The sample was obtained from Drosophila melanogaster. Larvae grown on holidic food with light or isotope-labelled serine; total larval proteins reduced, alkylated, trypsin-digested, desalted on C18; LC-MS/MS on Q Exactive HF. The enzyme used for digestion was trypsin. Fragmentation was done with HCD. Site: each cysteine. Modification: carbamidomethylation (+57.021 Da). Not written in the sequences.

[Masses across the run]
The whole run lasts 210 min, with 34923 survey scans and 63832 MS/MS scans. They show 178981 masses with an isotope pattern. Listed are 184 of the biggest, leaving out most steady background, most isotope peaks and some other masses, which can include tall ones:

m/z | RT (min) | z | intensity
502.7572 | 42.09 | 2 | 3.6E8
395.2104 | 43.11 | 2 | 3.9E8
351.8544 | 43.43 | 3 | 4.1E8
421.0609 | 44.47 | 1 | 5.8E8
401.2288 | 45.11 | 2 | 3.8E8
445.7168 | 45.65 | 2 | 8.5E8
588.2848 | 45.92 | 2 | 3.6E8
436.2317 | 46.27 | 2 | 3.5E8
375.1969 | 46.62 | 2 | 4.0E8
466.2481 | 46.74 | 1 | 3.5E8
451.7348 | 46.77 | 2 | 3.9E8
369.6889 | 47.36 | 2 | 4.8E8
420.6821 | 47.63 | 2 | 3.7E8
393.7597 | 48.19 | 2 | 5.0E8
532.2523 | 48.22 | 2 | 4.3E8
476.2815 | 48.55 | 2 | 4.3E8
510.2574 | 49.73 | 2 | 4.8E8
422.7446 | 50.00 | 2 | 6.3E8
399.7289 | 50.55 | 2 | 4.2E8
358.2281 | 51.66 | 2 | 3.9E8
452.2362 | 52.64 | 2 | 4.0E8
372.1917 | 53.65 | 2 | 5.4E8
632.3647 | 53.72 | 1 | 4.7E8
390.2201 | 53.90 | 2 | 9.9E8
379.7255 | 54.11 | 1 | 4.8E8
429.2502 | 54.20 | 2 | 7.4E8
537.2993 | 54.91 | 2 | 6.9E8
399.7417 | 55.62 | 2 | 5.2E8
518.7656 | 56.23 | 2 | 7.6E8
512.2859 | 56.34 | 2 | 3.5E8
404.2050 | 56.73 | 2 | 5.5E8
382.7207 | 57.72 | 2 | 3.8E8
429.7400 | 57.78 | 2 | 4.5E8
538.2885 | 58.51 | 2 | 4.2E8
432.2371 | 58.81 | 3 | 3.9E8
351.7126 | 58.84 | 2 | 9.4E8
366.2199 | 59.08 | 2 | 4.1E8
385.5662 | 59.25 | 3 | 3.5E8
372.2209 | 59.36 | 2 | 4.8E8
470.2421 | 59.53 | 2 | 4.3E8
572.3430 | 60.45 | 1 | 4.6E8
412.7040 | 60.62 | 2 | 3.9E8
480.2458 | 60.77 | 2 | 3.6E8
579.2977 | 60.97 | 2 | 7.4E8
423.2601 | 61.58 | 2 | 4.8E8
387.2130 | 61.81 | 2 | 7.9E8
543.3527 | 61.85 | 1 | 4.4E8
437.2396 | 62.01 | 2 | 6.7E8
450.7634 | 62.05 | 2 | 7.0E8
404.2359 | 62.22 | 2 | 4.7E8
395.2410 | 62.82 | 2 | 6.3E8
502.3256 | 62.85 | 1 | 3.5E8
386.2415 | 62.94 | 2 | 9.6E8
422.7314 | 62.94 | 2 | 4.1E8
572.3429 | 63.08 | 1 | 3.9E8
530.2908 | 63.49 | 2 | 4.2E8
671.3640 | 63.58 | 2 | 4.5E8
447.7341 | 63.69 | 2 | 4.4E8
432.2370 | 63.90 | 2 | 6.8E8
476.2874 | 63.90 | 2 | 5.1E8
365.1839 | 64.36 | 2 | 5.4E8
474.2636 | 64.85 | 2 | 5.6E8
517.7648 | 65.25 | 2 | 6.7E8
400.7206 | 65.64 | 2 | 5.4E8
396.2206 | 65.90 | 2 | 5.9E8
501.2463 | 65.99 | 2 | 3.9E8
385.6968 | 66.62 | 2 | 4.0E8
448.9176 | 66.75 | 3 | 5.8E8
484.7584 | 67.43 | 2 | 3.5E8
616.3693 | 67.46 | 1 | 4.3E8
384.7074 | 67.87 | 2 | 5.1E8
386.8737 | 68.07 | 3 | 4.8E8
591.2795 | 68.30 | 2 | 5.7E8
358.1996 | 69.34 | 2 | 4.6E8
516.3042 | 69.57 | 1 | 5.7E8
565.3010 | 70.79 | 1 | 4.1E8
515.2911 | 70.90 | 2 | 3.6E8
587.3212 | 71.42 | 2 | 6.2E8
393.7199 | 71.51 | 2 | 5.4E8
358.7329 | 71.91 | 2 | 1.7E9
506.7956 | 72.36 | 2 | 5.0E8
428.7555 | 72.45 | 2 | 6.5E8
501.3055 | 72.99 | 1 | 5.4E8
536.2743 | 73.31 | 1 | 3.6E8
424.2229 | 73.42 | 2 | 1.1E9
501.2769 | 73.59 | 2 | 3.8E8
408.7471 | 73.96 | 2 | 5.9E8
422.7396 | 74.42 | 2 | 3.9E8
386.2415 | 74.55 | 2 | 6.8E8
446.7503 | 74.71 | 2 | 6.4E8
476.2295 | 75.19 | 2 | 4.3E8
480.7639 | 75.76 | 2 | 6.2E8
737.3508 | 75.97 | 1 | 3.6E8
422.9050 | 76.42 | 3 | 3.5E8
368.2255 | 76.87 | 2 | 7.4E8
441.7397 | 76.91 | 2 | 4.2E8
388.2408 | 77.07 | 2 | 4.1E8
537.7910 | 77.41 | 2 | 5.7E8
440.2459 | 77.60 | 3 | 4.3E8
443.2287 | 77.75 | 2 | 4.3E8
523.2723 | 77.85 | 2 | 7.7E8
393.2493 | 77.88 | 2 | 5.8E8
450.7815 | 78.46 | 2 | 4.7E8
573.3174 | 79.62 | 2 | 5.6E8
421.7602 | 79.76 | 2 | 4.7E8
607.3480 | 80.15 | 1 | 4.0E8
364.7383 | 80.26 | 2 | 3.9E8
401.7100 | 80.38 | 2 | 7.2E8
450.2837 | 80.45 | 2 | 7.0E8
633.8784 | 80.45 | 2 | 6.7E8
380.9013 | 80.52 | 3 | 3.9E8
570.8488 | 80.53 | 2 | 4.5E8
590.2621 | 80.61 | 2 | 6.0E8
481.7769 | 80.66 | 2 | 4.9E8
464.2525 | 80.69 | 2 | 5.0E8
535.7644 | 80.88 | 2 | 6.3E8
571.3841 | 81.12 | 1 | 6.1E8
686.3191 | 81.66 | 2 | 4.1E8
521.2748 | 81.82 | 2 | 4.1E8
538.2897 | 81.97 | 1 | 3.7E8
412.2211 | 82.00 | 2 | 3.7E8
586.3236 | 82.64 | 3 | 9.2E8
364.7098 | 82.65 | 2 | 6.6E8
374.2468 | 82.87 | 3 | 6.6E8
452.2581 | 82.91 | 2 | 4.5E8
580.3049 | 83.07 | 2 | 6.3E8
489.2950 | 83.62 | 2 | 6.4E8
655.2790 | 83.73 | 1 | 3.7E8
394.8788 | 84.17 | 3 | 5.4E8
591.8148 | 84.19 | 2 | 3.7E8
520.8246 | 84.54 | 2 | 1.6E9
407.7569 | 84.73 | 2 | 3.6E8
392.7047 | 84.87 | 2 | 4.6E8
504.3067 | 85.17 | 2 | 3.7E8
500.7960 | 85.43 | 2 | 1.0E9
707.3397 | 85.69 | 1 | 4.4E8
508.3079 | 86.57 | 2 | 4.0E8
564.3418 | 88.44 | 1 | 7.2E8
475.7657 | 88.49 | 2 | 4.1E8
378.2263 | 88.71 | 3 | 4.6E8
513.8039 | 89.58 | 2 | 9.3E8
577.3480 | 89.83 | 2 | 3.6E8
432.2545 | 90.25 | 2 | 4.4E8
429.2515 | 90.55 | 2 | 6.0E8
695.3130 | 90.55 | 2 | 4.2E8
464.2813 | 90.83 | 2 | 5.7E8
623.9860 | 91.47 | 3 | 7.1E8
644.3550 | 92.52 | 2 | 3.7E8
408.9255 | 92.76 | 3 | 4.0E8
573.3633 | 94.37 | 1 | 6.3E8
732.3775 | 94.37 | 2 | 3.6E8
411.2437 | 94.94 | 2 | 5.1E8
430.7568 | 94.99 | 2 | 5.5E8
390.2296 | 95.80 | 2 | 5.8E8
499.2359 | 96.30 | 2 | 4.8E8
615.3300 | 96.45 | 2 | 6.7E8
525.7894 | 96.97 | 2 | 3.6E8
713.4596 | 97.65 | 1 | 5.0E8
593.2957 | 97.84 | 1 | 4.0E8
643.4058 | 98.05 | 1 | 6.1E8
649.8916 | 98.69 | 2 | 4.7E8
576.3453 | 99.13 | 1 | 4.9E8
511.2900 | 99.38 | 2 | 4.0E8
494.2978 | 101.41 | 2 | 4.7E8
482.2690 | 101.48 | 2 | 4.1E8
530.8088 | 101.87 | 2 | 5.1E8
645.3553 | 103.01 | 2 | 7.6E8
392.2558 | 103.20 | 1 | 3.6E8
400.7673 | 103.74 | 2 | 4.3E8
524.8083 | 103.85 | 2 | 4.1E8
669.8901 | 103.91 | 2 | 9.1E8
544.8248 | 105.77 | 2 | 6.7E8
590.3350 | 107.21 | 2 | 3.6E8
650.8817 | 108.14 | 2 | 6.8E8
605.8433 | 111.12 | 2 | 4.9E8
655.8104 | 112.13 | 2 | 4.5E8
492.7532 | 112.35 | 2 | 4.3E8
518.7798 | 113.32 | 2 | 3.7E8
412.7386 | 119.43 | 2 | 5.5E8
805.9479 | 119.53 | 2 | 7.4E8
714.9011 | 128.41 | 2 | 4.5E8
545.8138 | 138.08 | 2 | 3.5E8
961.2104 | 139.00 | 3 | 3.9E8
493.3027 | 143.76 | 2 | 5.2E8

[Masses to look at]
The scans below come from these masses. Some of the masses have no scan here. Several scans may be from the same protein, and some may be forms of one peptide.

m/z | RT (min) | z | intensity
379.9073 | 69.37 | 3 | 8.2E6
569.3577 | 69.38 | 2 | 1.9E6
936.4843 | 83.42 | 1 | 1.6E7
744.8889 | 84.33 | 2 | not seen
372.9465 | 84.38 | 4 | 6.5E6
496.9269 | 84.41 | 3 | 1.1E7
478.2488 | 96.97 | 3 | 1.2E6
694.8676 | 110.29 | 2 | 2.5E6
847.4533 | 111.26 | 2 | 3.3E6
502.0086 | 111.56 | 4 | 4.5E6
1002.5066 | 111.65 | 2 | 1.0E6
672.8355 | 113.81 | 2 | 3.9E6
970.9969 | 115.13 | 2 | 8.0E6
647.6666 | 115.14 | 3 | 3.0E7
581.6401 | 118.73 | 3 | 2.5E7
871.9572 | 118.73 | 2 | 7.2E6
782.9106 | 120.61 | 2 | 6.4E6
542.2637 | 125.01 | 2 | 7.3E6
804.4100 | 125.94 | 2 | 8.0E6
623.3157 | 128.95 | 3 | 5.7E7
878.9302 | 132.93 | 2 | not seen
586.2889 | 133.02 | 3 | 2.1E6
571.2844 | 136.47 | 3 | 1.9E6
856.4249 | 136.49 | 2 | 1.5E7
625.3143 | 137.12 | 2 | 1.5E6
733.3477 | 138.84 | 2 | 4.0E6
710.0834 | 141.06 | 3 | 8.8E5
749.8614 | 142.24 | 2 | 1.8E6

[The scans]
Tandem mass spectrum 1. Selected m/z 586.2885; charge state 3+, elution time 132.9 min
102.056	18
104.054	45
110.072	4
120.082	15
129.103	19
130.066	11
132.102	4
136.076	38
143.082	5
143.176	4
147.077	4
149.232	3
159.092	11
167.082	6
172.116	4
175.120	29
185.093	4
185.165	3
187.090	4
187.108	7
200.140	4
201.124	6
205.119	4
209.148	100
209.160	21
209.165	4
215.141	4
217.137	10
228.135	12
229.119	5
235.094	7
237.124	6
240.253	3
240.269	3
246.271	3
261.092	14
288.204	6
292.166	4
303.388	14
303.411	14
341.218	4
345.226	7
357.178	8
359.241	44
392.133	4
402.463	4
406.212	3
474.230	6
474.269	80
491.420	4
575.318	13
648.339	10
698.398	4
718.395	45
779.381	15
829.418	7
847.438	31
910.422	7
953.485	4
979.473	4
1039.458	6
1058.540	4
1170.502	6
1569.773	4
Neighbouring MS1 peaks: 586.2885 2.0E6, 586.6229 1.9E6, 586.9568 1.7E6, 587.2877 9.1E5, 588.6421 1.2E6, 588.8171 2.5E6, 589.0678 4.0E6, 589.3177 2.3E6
Proposed sequence: YKNLEMMEMIDALR
Confidence in the match: confident, 99%
What each peak is: immonium E = 102.056, immonium M = 104.054, immonium Y = 136.076, y1 = 175.120, internal-NL-CO = 200.140, internal-ID-CO = 201.124, internal-NL = 228.135, internal-ID = 229.119, internal-EM = 261.092, y2 = 288.204, b2 = 292.166, internal-NLE = 357.178, y3 = 359.241, internal-EMM = 392.133, b3 = 406.212, y4 = 474.269, b5 = 648.339, y6 = 718.395, b6 = 779.381, y7-H2O = 829.418, y7 = 847.438, b7 = 910.422, b8 = 1039.458, b9 = 1170.502

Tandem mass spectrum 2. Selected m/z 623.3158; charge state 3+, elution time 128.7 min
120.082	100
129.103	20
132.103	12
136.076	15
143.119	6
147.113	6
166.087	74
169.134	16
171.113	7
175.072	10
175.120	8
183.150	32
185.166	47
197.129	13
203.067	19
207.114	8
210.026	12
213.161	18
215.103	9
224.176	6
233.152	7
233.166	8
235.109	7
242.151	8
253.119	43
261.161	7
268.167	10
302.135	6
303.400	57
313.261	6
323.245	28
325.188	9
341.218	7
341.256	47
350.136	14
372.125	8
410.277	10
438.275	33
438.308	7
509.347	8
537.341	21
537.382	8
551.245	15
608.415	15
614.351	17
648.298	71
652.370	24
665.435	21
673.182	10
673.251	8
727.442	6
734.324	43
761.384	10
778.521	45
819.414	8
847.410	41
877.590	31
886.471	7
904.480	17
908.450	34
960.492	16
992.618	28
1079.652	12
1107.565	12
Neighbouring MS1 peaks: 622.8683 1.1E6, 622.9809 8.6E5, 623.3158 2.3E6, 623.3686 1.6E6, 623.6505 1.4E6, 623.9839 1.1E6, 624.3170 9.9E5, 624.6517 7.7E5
Proposed sequence: RQDYGNIIFLPGMMGR
Confidence in the match: fairly confident, 90%
What each peak is: immonium F = 120.082, immonium Y = 136.076, y1 = 175.120, internal-LPG = 268.167, b5-NH3++ = 302.135, internal-NII = 341.218, y5 = 551.245, y6 = 648.298, b6 = 734.324, y7 = 761.384, a7 = 819.414, b7 = 847.410, y8 = 908.450, b8 = 960.492, b9 = 1107.565

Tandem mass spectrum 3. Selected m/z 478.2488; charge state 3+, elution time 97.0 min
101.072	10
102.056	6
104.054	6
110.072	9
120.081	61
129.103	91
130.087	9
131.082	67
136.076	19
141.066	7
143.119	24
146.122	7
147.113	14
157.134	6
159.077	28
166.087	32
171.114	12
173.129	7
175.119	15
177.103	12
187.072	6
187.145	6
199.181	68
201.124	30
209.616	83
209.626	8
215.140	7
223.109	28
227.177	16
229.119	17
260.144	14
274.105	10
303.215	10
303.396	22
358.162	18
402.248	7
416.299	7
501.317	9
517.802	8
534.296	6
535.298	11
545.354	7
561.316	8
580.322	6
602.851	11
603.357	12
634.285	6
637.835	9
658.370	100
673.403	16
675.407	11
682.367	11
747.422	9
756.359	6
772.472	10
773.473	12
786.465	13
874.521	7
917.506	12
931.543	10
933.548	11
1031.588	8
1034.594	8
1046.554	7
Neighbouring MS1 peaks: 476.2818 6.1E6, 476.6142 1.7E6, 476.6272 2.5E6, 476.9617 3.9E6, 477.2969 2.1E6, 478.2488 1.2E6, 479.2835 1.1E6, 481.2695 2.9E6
Proposed sequence: SADLEMKPSLWR
Confidence in the match: confident, 99%
What each peak is: immonium E = 102.056, immonium M = 104.054, a2 = 131.082, b2-H2O = 141.066, b2 = 159.077, y1 = 175.119, b3 = 274.105, internal-DLE = 358.162, y4 = 561.316, y9++ = 580.322, y10++ = 637.835, y5 = 658.370, y6 = 786.465, y7 = 917.506, y8 = 1046.554

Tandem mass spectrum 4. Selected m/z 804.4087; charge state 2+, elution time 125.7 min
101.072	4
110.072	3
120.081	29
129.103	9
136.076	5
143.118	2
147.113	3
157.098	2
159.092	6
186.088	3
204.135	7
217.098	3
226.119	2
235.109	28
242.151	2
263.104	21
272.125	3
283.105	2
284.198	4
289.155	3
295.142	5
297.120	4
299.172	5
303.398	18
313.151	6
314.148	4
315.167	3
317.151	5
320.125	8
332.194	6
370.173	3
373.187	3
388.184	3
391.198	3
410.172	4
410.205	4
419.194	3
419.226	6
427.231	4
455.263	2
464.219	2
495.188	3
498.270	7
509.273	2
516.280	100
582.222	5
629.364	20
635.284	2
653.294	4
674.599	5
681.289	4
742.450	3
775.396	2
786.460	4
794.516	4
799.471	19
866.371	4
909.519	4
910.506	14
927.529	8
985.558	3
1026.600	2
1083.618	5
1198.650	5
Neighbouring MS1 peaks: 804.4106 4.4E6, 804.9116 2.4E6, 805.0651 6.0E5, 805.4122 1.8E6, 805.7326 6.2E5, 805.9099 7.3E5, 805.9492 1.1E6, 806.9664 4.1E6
Proposed sequence: DFFDGVQGIIPSQGK
Confidence in the match: confident, 99%
What each peak is: immonium Q = 101.072, immonium F = 120.081, y1-H2O = 129.103, y1 = 147.113, internal-GV = 157.098, internal-QG = 186.088, y2 = 204.135, a2 = 235.109, b2 = 263.104, internal-DGV = 272.125, internal-GII = 284.198, internal-PSQ-H2O = 295.142, internal-QGI = 299.172, internal-PSQ = 313.151, y3-NH3 = 315.167, internal-FDG = 320.125, y3 = 332.194, internal-PSQG = 370.173, b3 = 410.172, internal-FDGV = 419.194, y4 = 419.226, y9-H2O++ = 455.263, y5-H2O = 498.270, y5 = 516.280, b5 = 582.222, y6 = 629.364, a6 = 653.294, b6 = 681.289, y7 = 742.450, y8 = 799.471, b8 = 866.371, y9-H2O = 909.519, y9-NH3 = 910.506, y9 = 927.529, y10 = 1026.600, y11 = 1083.618, y12 = 1198.650

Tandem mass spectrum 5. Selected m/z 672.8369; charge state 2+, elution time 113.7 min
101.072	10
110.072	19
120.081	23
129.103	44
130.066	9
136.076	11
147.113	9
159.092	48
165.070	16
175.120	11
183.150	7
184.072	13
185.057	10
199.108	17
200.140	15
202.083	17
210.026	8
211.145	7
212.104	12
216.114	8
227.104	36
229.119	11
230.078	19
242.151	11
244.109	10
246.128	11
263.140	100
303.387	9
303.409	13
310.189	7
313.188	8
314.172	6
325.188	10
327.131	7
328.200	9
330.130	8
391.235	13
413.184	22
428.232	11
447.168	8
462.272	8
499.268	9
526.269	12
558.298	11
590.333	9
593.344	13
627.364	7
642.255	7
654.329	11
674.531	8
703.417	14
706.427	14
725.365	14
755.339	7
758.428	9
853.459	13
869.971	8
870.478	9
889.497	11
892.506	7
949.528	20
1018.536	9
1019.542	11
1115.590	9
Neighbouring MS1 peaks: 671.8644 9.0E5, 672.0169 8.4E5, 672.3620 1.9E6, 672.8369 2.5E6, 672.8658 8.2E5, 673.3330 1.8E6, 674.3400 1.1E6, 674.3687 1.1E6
Proposed sequence: NDPEWLQAKPF
Confidence in the match: confident, 99%
What each peak is: immonium Q = 101.072, immonium F = 120.081, immonium W = 159.092, a2 = 202.083, b2 = 230.078, y2 = 263.140, internal-LQA = 313.188, b3 = 327.131, internal-QAK = 328.200, y3 = 391.235, internal-PEW = 413.184, internal-WLQ = 428.232, y4 = 462.272, internal-WLQA = 499.268, internal-PEWL = 526.269, y9++ = 558.298, y5 = 590.333, b5 = 642.255, internal-PEWLQ = 654.329, y6 = 703.417, internal-PEWLQA = 725.365, b6 = 755.339, y7 = 889.497, y8 = 1018.536, y8 iso1 = 1019.542, y9 = 1115.590

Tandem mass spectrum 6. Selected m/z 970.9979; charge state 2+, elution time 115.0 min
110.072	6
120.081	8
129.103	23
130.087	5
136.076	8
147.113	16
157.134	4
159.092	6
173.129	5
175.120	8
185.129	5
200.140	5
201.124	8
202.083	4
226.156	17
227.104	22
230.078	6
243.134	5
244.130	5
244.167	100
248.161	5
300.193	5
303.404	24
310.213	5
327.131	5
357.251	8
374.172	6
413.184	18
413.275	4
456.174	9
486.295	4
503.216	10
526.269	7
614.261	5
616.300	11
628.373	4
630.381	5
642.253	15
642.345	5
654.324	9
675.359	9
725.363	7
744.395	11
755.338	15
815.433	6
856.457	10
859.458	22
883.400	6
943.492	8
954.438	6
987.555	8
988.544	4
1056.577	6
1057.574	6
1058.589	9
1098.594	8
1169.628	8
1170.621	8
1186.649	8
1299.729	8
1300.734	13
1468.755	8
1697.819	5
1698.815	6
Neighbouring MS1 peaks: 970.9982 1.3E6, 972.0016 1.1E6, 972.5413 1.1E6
Relative to scan 5, this peptide measures about 596.32 Da heavier. Recurring here: that scan's b2, b3, b5 and b6. Moved by the same mass: that scan's y2 to 859.458 (y7 here), y3 to 987.555 (y8 here), y4 to 1058.589 (y9 here), y5 to 1186.649 (y10 here), y6 to 1299.729 (y11 here).
Proposed sequence: NDPEWLQAKPFEEIPK
Confidence in the match: confident, 99%
What each peak is: immonium F = 120.081, y1-H2O = 129.103, y1-NH3 = 130.087, y1 = 147.113, immonium W = 159.092, internal-AK = 200.140, a2 = 202.083, y2-H2O = 226.156, internal-PE = 227.104, b2 = 230.078, internal-EI = 243.134, y2 = 244.167, b3 = 327.131, y3 = 357.251, internal-PFE = 374.172, internal-PEW = 413.184, b4 = 456.174, y4 = 486.295, internal-PFEE = 503.216, internal-PEWL = 526.269, a5 = 614.261, internal-PFEEI = 616.300, b5 = 642.253, internal-PEWLQ = 654.324, internal-PEWLQA = 725.363, y6-H2O = 744.395, b6 = 755.338, y14++ = 856.457, y7 = 859.458, b7 = 883.400, b8 = 954.438, y8 = 987.555, y9 = 1058.589, y10-NH3 = 1169.628, y10 = 1186.649, y11 = 1299.729, b14 = 1697.819, b14 iso1 = 1698.815

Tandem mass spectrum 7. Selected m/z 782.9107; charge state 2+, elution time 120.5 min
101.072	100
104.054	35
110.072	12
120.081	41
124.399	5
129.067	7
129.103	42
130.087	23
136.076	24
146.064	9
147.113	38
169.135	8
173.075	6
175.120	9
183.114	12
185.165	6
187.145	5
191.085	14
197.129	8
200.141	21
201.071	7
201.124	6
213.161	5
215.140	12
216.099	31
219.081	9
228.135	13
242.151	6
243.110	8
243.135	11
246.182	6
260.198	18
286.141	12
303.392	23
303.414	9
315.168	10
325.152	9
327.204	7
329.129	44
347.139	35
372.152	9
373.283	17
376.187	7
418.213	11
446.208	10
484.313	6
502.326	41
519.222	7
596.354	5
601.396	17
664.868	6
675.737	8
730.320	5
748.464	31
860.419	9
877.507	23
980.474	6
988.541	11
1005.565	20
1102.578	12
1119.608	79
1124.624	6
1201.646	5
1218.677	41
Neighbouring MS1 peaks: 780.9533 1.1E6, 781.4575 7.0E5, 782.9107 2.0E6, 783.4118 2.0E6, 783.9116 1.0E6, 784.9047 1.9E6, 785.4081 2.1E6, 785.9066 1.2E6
Proposed sequence: MSQVNQEFVELIK
Confidence in the match: confident, 99%
What each peak is: immonium Q = 101.072, immonium M = 104.054, immonium F = 120.081, y1-H2O = 129.103, y1-NH3 = 130.087, y1 = 147.113, a2 = 191.085, internal-QV-CO = 200.141, b2-H2O = 201.071, internal-EL-CO = 215.140, internal-SQ = 216.099, b2 = 219.081, internal-QV = 228.135, internal-NQ = 243.110, internal-EL = 243.135, y2 = 260.198, internal-SQV = 315.168, b3-H2O = 329.129, b3 = 347.139, internal-NQE = 372.152, y3 = 373.283, internal-EFV = 376.187, a4 = 418.213, b4 = 446.208, y4-H2O = 484.313, y4 = 502.326, internal-NQEF = 519.222, y5 = 601.396, y11-H2O++ = 664.868, y6 = 748.464, y7 = 877.507, y8-NH3 = 988.541, y8 = 1005.565, y9-NH3 = 1102.578, y9 = 1119.608, y10-NH3 = 1201.646, y10 = 1218.677

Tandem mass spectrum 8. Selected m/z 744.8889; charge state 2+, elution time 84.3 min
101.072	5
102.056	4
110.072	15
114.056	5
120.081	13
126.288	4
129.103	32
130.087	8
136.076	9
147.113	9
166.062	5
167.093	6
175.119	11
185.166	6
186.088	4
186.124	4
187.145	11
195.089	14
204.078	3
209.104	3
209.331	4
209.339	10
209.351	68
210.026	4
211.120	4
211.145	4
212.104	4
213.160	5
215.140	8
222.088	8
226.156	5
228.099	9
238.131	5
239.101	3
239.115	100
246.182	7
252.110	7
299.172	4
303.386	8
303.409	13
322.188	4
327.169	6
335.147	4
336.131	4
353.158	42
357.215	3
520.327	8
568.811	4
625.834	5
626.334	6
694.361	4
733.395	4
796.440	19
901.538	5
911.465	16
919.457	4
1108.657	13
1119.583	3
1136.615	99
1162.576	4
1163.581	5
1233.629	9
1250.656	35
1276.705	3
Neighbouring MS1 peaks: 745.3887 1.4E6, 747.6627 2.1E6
Proposed sequence: THNPKDFEVVFR
Confidence in the match: confident, 99%
What each peak is: immonium E = 102.056, immonium H = 110.072, immonium F = 120.081, y1 = 175.119, a2 = 211.120, internal-NP = 212.104, internal-PK = 226.156, b2 = 239.115, internal-HN = 252.110, y2 = 322.188, b3-H2O = 335.147, b3-NH3 = 336.131, b3 = 353.158, y4 = 520.327, y9++ = 568.811, y10++ = 625.834, y10++ iso1 = 626.334, y11++ = 694.361, y6 = 796.440, y7 = 911.465, y9-NH3 = 1119.583, y9 = 1136.615, y10-NH3 = 1233.629, y10 = 1250.656

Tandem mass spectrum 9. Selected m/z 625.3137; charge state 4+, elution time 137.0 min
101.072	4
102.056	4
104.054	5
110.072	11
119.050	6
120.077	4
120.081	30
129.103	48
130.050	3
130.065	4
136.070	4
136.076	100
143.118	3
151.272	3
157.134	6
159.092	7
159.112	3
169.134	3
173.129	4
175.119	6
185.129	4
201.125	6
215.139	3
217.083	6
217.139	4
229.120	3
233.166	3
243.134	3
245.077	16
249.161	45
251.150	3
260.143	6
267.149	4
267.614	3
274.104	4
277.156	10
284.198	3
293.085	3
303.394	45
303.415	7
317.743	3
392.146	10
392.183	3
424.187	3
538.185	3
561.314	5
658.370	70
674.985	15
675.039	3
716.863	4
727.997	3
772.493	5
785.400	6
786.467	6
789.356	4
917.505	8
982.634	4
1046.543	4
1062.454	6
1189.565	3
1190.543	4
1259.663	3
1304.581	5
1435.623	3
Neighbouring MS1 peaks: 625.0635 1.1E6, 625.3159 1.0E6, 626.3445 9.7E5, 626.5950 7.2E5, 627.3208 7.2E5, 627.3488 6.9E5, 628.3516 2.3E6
Proposed sequence: YLDEFFLHSADLEMKPSLWR as its M+1 isotope
Confidence in the match: confident, 99%
What each peak is: immonium E = 102.056, immonium M = 104.054, immonium H = 110.072, immonium F = 120.081, immonium Y = 136.076, immonium W = 159.092, internal-SL-CO = 173.129, y1 = 175.119, internal-SL = 201.125, internal-LE-CO = 215.139, internal-DE-CO = 217.083, internal-LD = 229.120, internal-LE = 243.134, internal-DE = 245.077, a2 = 249.161, internal-LH = 251.150, internal-MK = 260.143, internal-SAD = 274.104, b2 = 277.156, internal-DEF = 392.146, b3 = 392.183, internal-EFF = 424.187, y4 = 561.314, y5 = 658.370, y12++ = 716.863, y13++ = 785.400, y6 = 786.467, y7 = 917.505, y8 = 1046.543

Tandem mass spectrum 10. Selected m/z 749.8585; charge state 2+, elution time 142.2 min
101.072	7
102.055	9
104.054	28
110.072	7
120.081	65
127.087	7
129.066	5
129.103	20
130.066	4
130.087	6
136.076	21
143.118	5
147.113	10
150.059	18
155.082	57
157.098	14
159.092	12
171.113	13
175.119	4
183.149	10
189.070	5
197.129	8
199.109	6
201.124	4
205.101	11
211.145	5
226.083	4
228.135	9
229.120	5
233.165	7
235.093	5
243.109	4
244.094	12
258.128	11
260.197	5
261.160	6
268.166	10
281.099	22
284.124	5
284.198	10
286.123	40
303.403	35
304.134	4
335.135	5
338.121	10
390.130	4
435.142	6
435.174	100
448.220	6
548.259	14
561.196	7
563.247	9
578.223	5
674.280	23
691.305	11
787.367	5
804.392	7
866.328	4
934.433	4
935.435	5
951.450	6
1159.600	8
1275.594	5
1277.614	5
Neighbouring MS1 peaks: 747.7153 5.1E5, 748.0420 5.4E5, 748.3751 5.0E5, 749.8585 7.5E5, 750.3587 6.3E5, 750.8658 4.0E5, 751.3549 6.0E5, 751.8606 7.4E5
Proposed sequence: QDYGNIIFLPGMM
Confidence in the match: confident, 99%
What each peak is: a1 = 101.072, immonium M = 104.054, immonium F = 120.081, internal-PG-CO = 127.087, immonium Y = 136.076, y1 = 150.059, internal-PG = 155.082, internal-LP-CO = 183.149, internal-GM = 189.070, internal-LP = 211.145, b2-H2O = 226.083, internal-NI = 228.135, internal-IF-CO = 233.165, b2 = 244.094, internal-IF = 261.160, internal-LPG = 268.166, y2 = 281.099, internal-PGM = 286.123, internal-YGN = 335.135, y3 = 338.121, b3-NH3 = 390.130, y4 = 435.174, internal-YGNI = 448.220, y5 = 548.259, b5-NH3 = 561.196, b5 = 578.223, b6-NH3 = 674.280, b6 = 691.305, b7-NH3 = 787.367, b7 = 804.392, b8-NH3 = 934.433, b8-NH3 iso1 = 935.435

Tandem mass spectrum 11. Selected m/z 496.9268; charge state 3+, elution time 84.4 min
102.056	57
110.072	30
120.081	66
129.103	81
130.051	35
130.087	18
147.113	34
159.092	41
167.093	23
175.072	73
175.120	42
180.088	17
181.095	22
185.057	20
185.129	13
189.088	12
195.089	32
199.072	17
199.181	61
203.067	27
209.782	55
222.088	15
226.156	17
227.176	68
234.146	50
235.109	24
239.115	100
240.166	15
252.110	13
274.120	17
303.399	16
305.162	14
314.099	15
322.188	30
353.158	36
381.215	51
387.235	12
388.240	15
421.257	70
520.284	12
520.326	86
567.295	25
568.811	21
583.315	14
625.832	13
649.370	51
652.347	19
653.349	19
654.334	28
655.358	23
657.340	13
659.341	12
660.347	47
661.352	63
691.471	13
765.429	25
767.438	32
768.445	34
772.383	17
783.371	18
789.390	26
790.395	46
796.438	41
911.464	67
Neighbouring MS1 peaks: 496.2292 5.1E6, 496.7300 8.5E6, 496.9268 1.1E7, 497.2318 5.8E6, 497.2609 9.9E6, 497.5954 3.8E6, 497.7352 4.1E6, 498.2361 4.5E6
Same neutral mass as scan 8, in a different charge state and at about the same time. The peaks in common include scan 8's b3, y1, y2, y4, y6, y7, y9++ and y10++.
Proposed sequence: THNPKDFEVVFR
Confidence in the match: confident, 99%
What each peak is: immonium E = 102.056, immonium H = 110.072, immonium F = 120.081, y1 = 175.120, b2 = 239.115, y2-NH3 = 305.162, y2 = 322.188, b3 = 353.158, y3 = 421.257, y8++ = 520.284, y4 = 520.326, y9++ = 568.811, y10++ = 625.832, y5 = 649.370, y6 = 796.438, y7 = 911.464

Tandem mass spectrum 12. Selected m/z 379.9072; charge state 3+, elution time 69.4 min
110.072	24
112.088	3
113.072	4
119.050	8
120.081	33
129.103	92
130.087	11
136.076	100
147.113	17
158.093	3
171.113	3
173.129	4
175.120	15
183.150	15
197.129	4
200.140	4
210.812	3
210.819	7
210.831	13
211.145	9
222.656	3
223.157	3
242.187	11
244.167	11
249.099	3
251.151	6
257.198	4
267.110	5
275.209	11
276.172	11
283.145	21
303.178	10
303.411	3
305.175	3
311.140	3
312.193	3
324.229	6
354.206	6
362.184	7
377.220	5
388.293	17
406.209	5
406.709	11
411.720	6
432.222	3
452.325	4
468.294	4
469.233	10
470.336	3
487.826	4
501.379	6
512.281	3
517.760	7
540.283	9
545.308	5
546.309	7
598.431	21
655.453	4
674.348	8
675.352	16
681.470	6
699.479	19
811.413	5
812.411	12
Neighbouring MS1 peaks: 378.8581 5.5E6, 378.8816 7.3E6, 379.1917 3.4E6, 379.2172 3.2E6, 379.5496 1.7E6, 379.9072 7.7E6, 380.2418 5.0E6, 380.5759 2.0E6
Proposed sequence: YFKTPLLKK
Confidence in the match: confident, 99%
What each peak is: immonium F = 120.081, y1-H2O = 129.103, y1-NH3 = 130.087, immonium Y = 136.076, y1 = 147.113, y2-H2O = 257.198, y2 = 275.209, a2 = 283.145, b2 = 311.140, internal-TPL = 312.193, internal-FKT = 377.220, y3 = 388.293, internal-PLLK = 452.325, y8++ = 487.826, y4 = 501.379, b4 = 540.283, y5 = 598.431, y6-H2O = 681.470, y6 = 699.479
Probable co-eluting peptide: IPLHELEQR [z=3] - y1 = 175.120, b2 = 211.145, y2 = 303.178, b3 = 324.229, y3 = 432.222, y4 = 545.308, y5 = 674.348, y6 = 811.413

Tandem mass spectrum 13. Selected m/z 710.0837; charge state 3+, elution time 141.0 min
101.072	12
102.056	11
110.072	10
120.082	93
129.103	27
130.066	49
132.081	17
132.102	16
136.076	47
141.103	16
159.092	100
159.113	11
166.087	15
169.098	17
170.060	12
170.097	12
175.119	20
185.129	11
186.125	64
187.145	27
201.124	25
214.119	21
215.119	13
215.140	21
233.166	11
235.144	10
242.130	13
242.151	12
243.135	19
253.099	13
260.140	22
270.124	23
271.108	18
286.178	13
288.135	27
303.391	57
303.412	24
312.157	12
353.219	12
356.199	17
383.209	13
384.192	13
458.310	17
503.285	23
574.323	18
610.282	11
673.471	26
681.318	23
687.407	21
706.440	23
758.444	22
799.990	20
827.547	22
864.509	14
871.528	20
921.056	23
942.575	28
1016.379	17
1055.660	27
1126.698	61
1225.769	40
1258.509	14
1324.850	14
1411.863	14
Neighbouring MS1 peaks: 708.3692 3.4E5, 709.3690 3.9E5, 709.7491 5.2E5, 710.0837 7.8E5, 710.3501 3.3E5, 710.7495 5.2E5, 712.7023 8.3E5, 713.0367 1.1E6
Proposed sequence: WTLESVSVVALDKQLGLLR as its M+1 isotope
Confidence in the match: confident, 99%
What each peak is: immonium Q = 101.072, immonium E = 102.056, immonium W = 159.092, y1 = 175.119, a2 = 260.140, b2-H2O = 270.124, internal-VSV = 286.178, b2 = 288.135, b3-H2O = 383.209, y4 = 458.310, y13++ = 706.440, y7 = 827.547, y8 = 942.575, y9 = 1055.660, y10 = 1126.698, y11 = 1225.769, y13 = 1411.863

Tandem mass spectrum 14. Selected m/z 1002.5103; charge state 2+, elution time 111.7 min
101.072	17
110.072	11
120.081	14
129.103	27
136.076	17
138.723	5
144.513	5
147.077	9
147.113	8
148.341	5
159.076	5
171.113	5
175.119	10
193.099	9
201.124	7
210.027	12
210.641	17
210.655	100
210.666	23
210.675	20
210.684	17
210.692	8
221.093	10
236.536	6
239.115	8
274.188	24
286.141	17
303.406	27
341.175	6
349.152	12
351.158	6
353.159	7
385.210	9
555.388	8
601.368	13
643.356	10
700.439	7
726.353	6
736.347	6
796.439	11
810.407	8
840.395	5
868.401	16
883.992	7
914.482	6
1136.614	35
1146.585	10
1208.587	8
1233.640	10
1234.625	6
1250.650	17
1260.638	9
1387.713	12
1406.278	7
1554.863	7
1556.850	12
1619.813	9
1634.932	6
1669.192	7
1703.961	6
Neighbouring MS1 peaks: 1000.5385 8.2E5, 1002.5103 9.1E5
Against scan 8, the neutral mass is about 515.24 Da heavier. Recurring here: scan 8's y1, y6, y9 and y10. Shifted by that mass: that scan's b3 to 868.401 (b8 here).
Proposed sequence: DGLVMTHNPKDFEVVFR
Confidence in the match: fairly confident, 90%
What each peak is: immonium H = 110.072, immonium F = 120.081, y1 = 175.119, b3 = 286.141, internal-THN = 353.159, b4 = 385.210, b7-H2O = 736.347, y6 = 796.439, y13++ = 810.407, b8 = 868.401, y9 = 1136.614, b11 = 1208.587, y10-NH3 = 1233.640, y10 = 1250.650, y11 = 1387.713, y13 = 1619.813

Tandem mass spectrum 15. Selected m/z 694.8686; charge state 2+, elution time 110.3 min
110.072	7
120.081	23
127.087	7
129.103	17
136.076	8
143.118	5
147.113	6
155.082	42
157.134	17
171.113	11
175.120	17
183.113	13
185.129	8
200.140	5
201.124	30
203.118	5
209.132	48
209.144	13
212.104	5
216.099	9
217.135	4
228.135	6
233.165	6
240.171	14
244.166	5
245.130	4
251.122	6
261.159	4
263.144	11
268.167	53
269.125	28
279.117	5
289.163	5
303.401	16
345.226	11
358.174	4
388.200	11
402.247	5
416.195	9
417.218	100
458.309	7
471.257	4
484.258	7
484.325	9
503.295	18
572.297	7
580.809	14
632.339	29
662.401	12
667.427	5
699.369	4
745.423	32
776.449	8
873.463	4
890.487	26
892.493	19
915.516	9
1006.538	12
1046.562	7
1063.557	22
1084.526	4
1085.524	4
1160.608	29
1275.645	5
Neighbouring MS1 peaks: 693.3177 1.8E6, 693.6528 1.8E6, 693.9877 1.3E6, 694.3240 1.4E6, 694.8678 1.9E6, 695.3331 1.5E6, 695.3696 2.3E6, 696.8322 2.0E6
Proposed sequence: EVPGNFLETINR
Confidence in the match: confident, 99%
What each peak is: immonium F = 120.081, y1 = 175.120, a2 = 201.124, internal-PGN = 269.125, y2 = 289.163, y3 = 402.247, internal-PGNF = 416.195, y4 = 503.295, y10-NH3++ = 572.297, y10++ = 580.809, y5 = 632.339, y6 = 745.423, y7 = 892.493, y8 = 1006.538, y9 = 1063.557, y10 = 1160.608

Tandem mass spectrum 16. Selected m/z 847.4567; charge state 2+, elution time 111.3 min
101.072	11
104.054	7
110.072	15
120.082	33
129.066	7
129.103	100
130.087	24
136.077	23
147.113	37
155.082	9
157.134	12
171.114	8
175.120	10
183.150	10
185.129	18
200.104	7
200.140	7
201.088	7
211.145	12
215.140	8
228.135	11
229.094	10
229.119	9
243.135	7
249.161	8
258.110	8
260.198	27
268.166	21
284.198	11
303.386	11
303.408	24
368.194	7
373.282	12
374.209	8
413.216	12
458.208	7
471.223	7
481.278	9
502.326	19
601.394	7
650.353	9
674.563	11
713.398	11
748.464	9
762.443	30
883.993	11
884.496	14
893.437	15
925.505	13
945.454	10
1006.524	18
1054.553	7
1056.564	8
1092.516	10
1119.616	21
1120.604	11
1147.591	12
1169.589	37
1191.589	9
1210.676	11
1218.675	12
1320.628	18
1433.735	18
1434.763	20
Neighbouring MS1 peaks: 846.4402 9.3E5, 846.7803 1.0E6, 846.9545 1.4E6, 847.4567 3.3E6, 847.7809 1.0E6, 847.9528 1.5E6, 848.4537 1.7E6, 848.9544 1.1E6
Proposed sequence: KMSQVNQEFVELIK as its M+1 isotope
Confidence in the match: confident, 99%
What each peak is: immonium Q = 101.072, immonium M = 104.054, immonium F = 120.082, y1-H2O = 129.103, y1-NH3 = 130.087, y1 = 147.113, y2 = 260.198, y3 = 373.282, b4-NH3 = 458.208, internal-VNQE = 471.223, y4 = 502.326, y5 = 601.394, y6 = 748.464, b8 = 945.454, b9 = 1092.516, y9 = 1119.616, b10 = 1191.589, y10 = 1218.675, b11 = 1320.628

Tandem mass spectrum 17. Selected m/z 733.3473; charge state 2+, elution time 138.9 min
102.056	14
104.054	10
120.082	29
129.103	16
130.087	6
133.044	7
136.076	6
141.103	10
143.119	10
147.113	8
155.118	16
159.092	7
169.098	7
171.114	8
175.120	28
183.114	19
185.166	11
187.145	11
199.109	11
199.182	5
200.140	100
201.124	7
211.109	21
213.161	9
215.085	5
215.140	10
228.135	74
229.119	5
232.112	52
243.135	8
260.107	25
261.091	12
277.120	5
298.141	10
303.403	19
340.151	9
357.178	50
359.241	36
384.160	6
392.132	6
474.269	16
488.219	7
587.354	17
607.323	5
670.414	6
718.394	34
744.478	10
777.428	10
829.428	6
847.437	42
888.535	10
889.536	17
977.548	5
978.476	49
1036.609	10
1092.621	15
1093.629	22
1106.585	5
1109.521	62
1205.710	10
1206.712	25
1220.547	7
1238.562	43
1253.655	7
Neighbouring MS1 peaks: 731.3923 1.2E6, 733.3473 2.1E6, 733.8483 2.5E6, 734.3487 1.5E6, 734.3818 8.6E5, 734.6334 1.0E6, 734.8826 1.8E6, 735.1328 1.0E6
Against scan 1, this peptide measures about 291.16 Da lighter. Shared peaks include scan 1's y1, y3, y4, y6 and y7. Moved by the same mass: that scan's b5 to 357.178 (b3 here), b6 to 488.219 (b4 here).
Proposed sequence: NLEMMEMIDALR
Confidence in the match: confident, 99%
What each peak is: immonium E = 102.056, immonium M = 104.054, y1 = 175.120, a2 = 200.140, internal-ID-CO = 201.124, b2-NH3 = 211.109, internal-LE-CO = 215.140, b2 = 228.135, internal-ID = 229.119, internal-LE = 243.135, internal-EM = 261.091, b3-NH3 = 340.151, b3 = 357.178, y3 = 359.241, internal-EMM = 392.132, y4 = 474.269, b4 = 488.219, y5 = 587.354, y6 = 718.394, y7-H2O = 829.428, y7 = 847.437, y8 = 978.476, y9 = 1109.521, y10-H2O = 1220.547, y10 = 1238.562

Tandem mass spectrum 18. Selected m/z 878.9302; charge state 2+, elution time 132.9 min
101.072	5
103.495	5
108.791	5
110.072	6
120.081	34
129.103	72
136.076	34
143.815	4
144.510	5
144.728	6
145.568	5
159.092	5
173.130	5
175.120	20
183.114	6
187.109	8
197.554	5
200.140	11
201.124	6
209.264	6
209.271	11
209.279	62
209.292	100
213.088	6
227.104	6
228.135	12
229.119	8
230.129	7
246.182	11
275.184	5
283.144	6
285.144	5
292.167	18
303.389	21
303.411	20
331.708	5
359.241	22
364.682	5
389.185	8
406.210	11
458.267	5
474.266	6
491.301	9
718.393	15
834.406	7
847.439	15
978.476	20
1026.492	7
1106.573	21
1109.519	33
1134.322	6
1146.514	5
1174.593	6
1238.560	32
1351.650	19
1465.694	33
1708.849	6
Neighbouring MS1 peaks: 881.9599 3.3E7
The same neutral mass as scan 1, at another charge and at about the same time. Shared peaks include scan 1's b2, b3, y1, y3, y4, y6 and y7.
Proposed sequence: YKNLEMMEMIDALR
Confidence in the match: confident, 99%
What each peak is: immonium Y = 136.076, y1 = 175.120, b2 = 292.167, y3 = 359.241, b3-NH3 = 389.185, b3 = 406.210, y4 = 474.266, y6 = 718.393, y7 = 847.439, y8 = 978.476, y9 = 1109.519, y10 = 1238.560, y11 = 1351.650, y12 = 1465.694

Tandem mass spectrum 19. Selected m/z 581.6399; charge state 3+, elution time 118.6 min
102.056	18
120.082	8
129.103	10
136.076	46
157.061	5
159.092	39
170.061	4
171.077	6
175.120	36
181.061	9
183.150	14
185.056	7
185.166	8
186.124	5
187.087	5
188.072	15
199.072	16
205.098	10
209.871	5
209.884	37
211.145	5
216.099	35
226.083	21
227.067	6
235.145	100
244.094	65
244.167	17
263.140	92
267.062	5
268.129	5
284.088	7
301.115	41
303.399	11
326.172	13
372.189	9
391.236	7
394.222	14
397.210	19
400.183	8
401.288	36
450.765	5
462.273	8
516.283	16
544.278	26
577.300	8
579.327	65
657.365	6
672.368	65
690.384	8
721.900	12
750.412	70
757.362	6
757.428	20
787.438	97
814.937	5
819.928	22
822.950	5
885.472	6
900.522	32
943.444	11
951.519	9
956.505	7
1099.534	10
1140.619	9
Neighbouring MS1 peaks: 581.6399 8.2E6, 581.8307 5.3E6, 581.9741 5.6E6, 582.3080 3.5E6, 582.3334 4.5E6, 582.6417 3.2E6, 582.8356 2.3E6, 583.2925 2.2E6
Proposed sequence: NEGVWPFRPGSDILR
Confidence in the match: confident, 99%
What each peak is: immonium E = 102.056, immonium F = 120.082, immonium W = 159.092, y1 = 175.120, a2 = 216.099, b2-H2O = 226.083, b2-NH3 = 227.067, b2 = 244.094, b3-NH3 = 284.088, b3 = 301.115, a4 = 372.189, b4 = 400.183, y3 = 401.288, y10++ = 579.327, y11++ = 672.368, y12++ = 721.900, y13++ = 750.412, y7 = 757.428, y14++ = 814.937, y10-NH3 = 1140.619
Probable co-eluting peptide: YVIPIDAFPK [z=2] - y2 = 244.167, b2 = 263.140, y3 = 391.236, y4 = 462.273, y5 = 577.300, y6 = 690.384, y7 = 787.438, y8 = 900.522

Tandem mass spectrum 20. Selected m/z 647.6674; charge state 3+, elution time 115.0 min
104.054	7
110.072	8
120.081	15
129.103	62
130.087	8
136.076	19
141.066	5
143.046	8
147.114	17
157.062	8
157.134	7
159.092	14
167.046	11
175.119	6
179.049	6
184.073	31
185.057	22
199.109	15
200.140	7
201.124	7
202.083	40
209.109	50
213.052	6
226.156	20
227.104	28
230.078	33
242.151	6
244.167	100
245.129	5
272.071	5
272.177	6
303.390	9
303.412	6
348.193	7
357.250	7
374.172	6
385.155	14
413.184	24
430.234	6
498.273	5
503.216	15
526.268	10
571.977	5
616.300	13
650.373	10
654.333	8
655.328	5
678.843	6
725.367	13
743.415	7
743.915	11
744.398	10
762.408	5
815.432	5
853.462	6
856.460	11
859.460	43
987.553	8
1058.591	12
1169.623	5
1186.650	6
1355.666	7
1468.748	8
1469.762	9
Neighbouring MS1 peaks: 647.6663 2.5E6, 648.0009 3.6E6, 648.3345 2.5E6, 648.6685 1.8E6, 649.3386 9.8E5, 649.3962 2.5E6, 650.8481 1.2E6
The same neutral mass as scan 6, at another charge and at about the same time. Shared peaks include that scan's y1, y2, y3, y7, y8, y9, y10 and y14++.
Proposed sequence: NDPEWLQAKPFEEIPK
Confidence in the match: confident, 99%
What each peak is: immonium F = 120.081, y1-H2O = 129.103, y1-NH3 = 130.087, y1 = 147.114, immonium W = 159.092, internal-PE-CO = 199.109, internal-AK = 200.140, a2 = 202.083, b2-NH3 = 213.052, y2-H2O = 226.156, internal-PE = 227.104, b2 = 230.078, internal-LQ = 242.151, y2 = 244.167, internal-PF = 245.129, y3 = 357.250, internal-PFE = 374.172, internal-PEW = 413.184, y7++ = 430.234, internal-PFEE = 503.216, internal-PEWL = 526.268, internal-PFEEI = 616.300, y11++ = 650.373, internal-PEWLQA = 725.367, y12++ = 743.415, y12++ iso1 = 743.915, y6-H2O = 744.398, y6 = 762.408, y14++ = 856.460, y7 = 859.460, y8 = 987.553, y9 = 1058.591, y10-NH3 = 1169.623, y10 = 1186.650

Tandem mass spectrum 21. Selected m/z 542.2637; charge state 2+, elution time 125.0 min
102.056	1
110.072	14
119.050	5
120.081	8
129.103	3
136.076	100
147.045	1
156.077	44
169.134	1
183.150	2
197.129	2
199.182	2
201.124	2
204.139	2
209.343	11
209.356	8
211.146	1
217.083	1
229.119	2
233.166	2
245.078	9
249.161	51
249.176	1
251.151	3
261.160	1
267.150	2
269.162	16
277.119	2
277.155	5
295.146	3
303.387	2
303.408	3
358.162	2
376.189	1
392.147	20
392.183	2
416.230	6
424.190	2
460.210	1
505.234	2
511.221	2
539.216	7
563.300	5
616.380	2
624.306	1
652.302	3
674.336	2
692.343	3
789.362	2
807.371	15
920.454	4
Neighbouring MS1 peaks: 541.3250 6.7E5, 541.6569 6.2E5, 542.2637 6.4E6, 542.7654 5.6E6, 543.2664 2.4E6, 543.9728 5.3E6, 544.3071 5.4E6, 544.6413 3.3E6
Proposed sequence: YLDEFFLH
Confidence in the match: confident, 99%
What each peak is: immonium E = 102.056, immonium H = 110.072, immonium F = 120.081, immonium Y = 136.076, y1 = 156.077, internal-LD-CO = 201.124, internal-DE-CO = 217.083, internal-LD = 229.119, internal-FL-CO = 233.166, internal-DE = 245.078, a2 = 249.161, y2-H2O = 251.151, internal-FL = 261.160, internal-FF-CO = 267.150, y2 = 269.162, internal-EF = 277.119, b2 = 277.155, internal-FF = 295.146, internal-LDE = 358.162, internal-DEF = 392.147, b3 = 392.183, y3 = 416.230, internal-EFF = 424.190, internal-LDEF = 505.234, internal-DEFF = 539.216, y4 = 563.300, y5-H2O = 674.336, y5 = 692.343, y6-H2O = 789.362, y6 = 807.371, y7 = 920.454

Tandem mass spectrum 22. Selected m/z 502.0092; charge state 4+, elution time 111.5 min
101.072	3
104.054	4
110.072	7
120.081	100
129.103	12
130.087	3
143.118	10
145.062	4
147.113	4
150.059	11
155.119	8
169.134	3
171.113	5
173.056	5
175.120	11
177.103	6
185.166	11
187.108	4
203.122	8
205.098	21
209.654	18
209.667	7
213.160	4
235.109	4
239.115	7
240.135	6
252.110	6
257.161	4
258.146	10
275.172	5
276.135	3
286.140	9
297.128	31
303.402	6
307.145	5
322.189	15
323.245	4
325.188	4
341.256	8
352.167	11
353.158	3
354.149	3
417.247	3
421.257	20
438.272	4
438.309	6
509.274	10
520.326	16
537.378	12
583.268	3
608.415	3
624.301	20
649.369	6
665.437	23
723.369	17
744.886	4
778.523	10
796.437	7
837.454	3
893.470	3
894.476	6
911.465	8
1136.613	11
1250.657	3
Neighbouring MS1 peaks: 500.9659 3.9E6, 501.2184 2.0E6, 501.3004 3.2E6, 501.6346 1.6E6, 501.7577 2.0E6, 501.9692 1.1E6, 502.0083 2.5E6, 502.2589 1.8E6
Proposed sequence: DGLVMTHNPKDFEVVFR as its M+1 isotope
Confidence in the match: confident, 99%
What each peak is: immonium M = 104.054, immonium H = 110.072, immonium F = 120.081, a2 = 145.062, b2 = 173.056, y1 = 175.120, a3 = 258.146, b3 = 286.140, y2 = 322.189, y5++ = 325.188, internal-THN = 353.158, y3 = 421.257, y4 = 520.326, y5 = 649.369, y12++ = 744.886, y6 = 796.437, y7 = 911.465, y9 = 1136.613, y10 = 1250.657

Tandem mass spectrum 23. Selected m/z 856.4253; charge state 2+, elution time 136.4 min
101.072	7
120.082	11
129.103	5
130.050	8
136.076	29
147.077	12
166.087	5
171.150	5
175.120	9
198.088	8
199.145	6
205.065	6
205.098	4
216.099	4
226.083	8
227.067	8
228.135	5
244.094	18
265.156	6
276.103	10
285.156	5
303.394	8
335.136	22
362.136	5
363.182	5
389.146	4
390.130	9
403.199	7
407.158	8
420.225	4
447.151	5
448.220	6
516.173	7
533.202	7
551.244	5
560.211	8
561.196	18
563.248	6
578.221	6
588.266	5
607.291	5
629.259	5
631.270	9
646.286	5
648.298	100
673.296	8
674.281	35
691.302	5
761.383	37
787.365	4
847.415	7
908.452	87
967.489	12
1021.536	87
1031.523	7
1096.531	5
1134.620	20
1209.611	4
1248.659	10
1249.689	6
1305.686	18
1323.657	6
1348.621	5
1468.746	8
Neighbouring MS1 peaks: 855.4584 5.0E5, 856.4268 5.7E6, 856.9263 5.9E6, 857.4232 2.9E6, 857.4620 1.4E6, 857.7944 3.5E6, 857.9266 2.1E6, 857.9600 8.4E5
Compared with scan 2, this peptide measures about 156.09 Da lighter. Recurring here: that scan's y1, y5, y6, y7 and y8. Moved by the same mass: scan 2's b6 to 578.221 (b5 here).
Proposed sequence: QDYGNIIFLPGMMGR
Confidence in the match: confident, 99%
What each peak is: a1 = 101.072, immonium F = 120.082, immonium Y = 136.076, y1 = 175.120, a2 = 216.099, b2-H2O = 226.083, b2-NH3 = 227.067, internal-NI = 228.135, b2 = 244.094, internal-GNI = 285.156, internal-YGN = 335.136, y3 = 363.182, b3-H2O = 389.146, b3-NH3 = 390.130, b3 = 407.158, b4-NH3 = 447.151, internal-YGNI = 448.220, y5 = 551.244, b5-H2O = 560.211, b5-NH3 = 561.196, b5 = 578.221, y6-NH3 = 631.270, y6 = 648.298, b6-H2O = 673.296, b6-NH3 = 674.281, b6 = 691.302, y7 = 761.383, b7-NH3 = 787.365, parent-H2O++ = 847.415, y8 = 908.452, y9 = 1021.536, y10 = 1134.620, y11 = 1248.659, y12 = 1305.686, y13 = 1468.746

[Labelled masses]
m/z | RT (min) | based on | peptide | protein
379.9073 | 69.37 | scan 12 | YFKTPLLKK | Cyp12a5
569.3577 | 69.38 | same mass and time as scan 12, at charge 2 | YFKTPLLKK | Cyp12a5
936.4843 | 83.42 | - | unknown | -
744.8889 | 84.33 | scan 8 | THNPKDFEVVFR | Cyp12a5
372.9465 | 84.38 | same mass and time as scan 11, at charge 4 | THNPKDFEVVFR | Cyp12a5
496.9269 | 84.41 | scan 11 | THNPKDFEVVFR | Cyp12a5
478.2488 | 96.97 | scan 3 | SADLEMKPSLWR | Cyp12a5
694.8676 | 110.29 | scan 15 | EVPGNFLETINR | Cyp12a5
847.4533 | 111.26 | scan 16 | KMSQVNQEFVELIK as its M+1 isotope | Cyp12a5
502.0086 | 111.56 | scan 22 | DGLVMTHNPKDFEVVFR as its M+1 isotope | Cyp12a5
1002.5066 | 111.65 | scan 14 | DGLVMTHNPKDFEVVFR | Cyp12a5
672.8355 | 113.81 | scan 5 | NDPEWLQAKPF | Cyp12a5
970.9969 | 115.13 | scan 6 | NDPEWLQAKPFEEIPK | Cyp12a5
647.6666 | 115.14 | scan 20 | NDPEWLQAKPFEEIPK | Cyp12a5
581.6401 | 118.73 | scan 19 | NEGVWPFRPGSDILR | Cyp12a5
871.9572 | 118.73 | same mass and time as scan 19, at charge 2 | NEGVWPFRPGSDILR | Cyp12a5
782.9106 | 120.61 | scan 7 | MSQVNQEFVELIK | Cyp12a5
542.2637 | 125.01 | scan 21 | YLDEFFLH | Cyp12a5
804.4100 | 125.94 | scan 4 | DFFDGVQGIIPSQGK | Cyp12a5
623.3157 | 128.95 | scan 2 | RQDYGNIIFLPGMMGR | Cyp12a5
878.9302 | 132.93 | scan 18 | YKNLEMMEMIDALR | Cyp12a5
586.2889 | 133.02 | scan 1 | YKNLEMMEMIDALR | Cyp12a5
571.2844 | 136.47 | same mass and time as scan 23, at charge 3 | QDYGNIIFLPGMMGR | Cyp12a5
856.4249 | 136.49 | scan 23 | QDYGNIIFLPGMMGR | Cyp12a5
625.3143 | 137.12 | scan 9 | YLDEFFLHSADLEMKPSLWR as its M+1 isotope | Cyp12a5
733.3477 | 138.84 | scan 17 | NLEMMEMIDALR | Cyp12a5
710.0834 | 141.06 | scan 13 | WTLESVSVVALDKQLGLLR as its M+1 isotope | Cyp12a5
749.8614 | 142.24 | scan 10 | QDYGNIIFLPGMM | Cyp12a5

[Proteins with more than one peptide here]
- Scans 1, 2, 3, 4, 5, 6, 7, 8, 9, 10, 11, 12, 13, 14, 15, 16, 17, 18, 19, 20, 21, 22 and 23: 19 peptides of Probable cytochrome P450 12a5, mitochondrial (Cyp12a5, Q9VE01). These scans cover residues 37-52, 69-129, 138-152, 177-190, 199-229 and 243-271 of its 536 residues.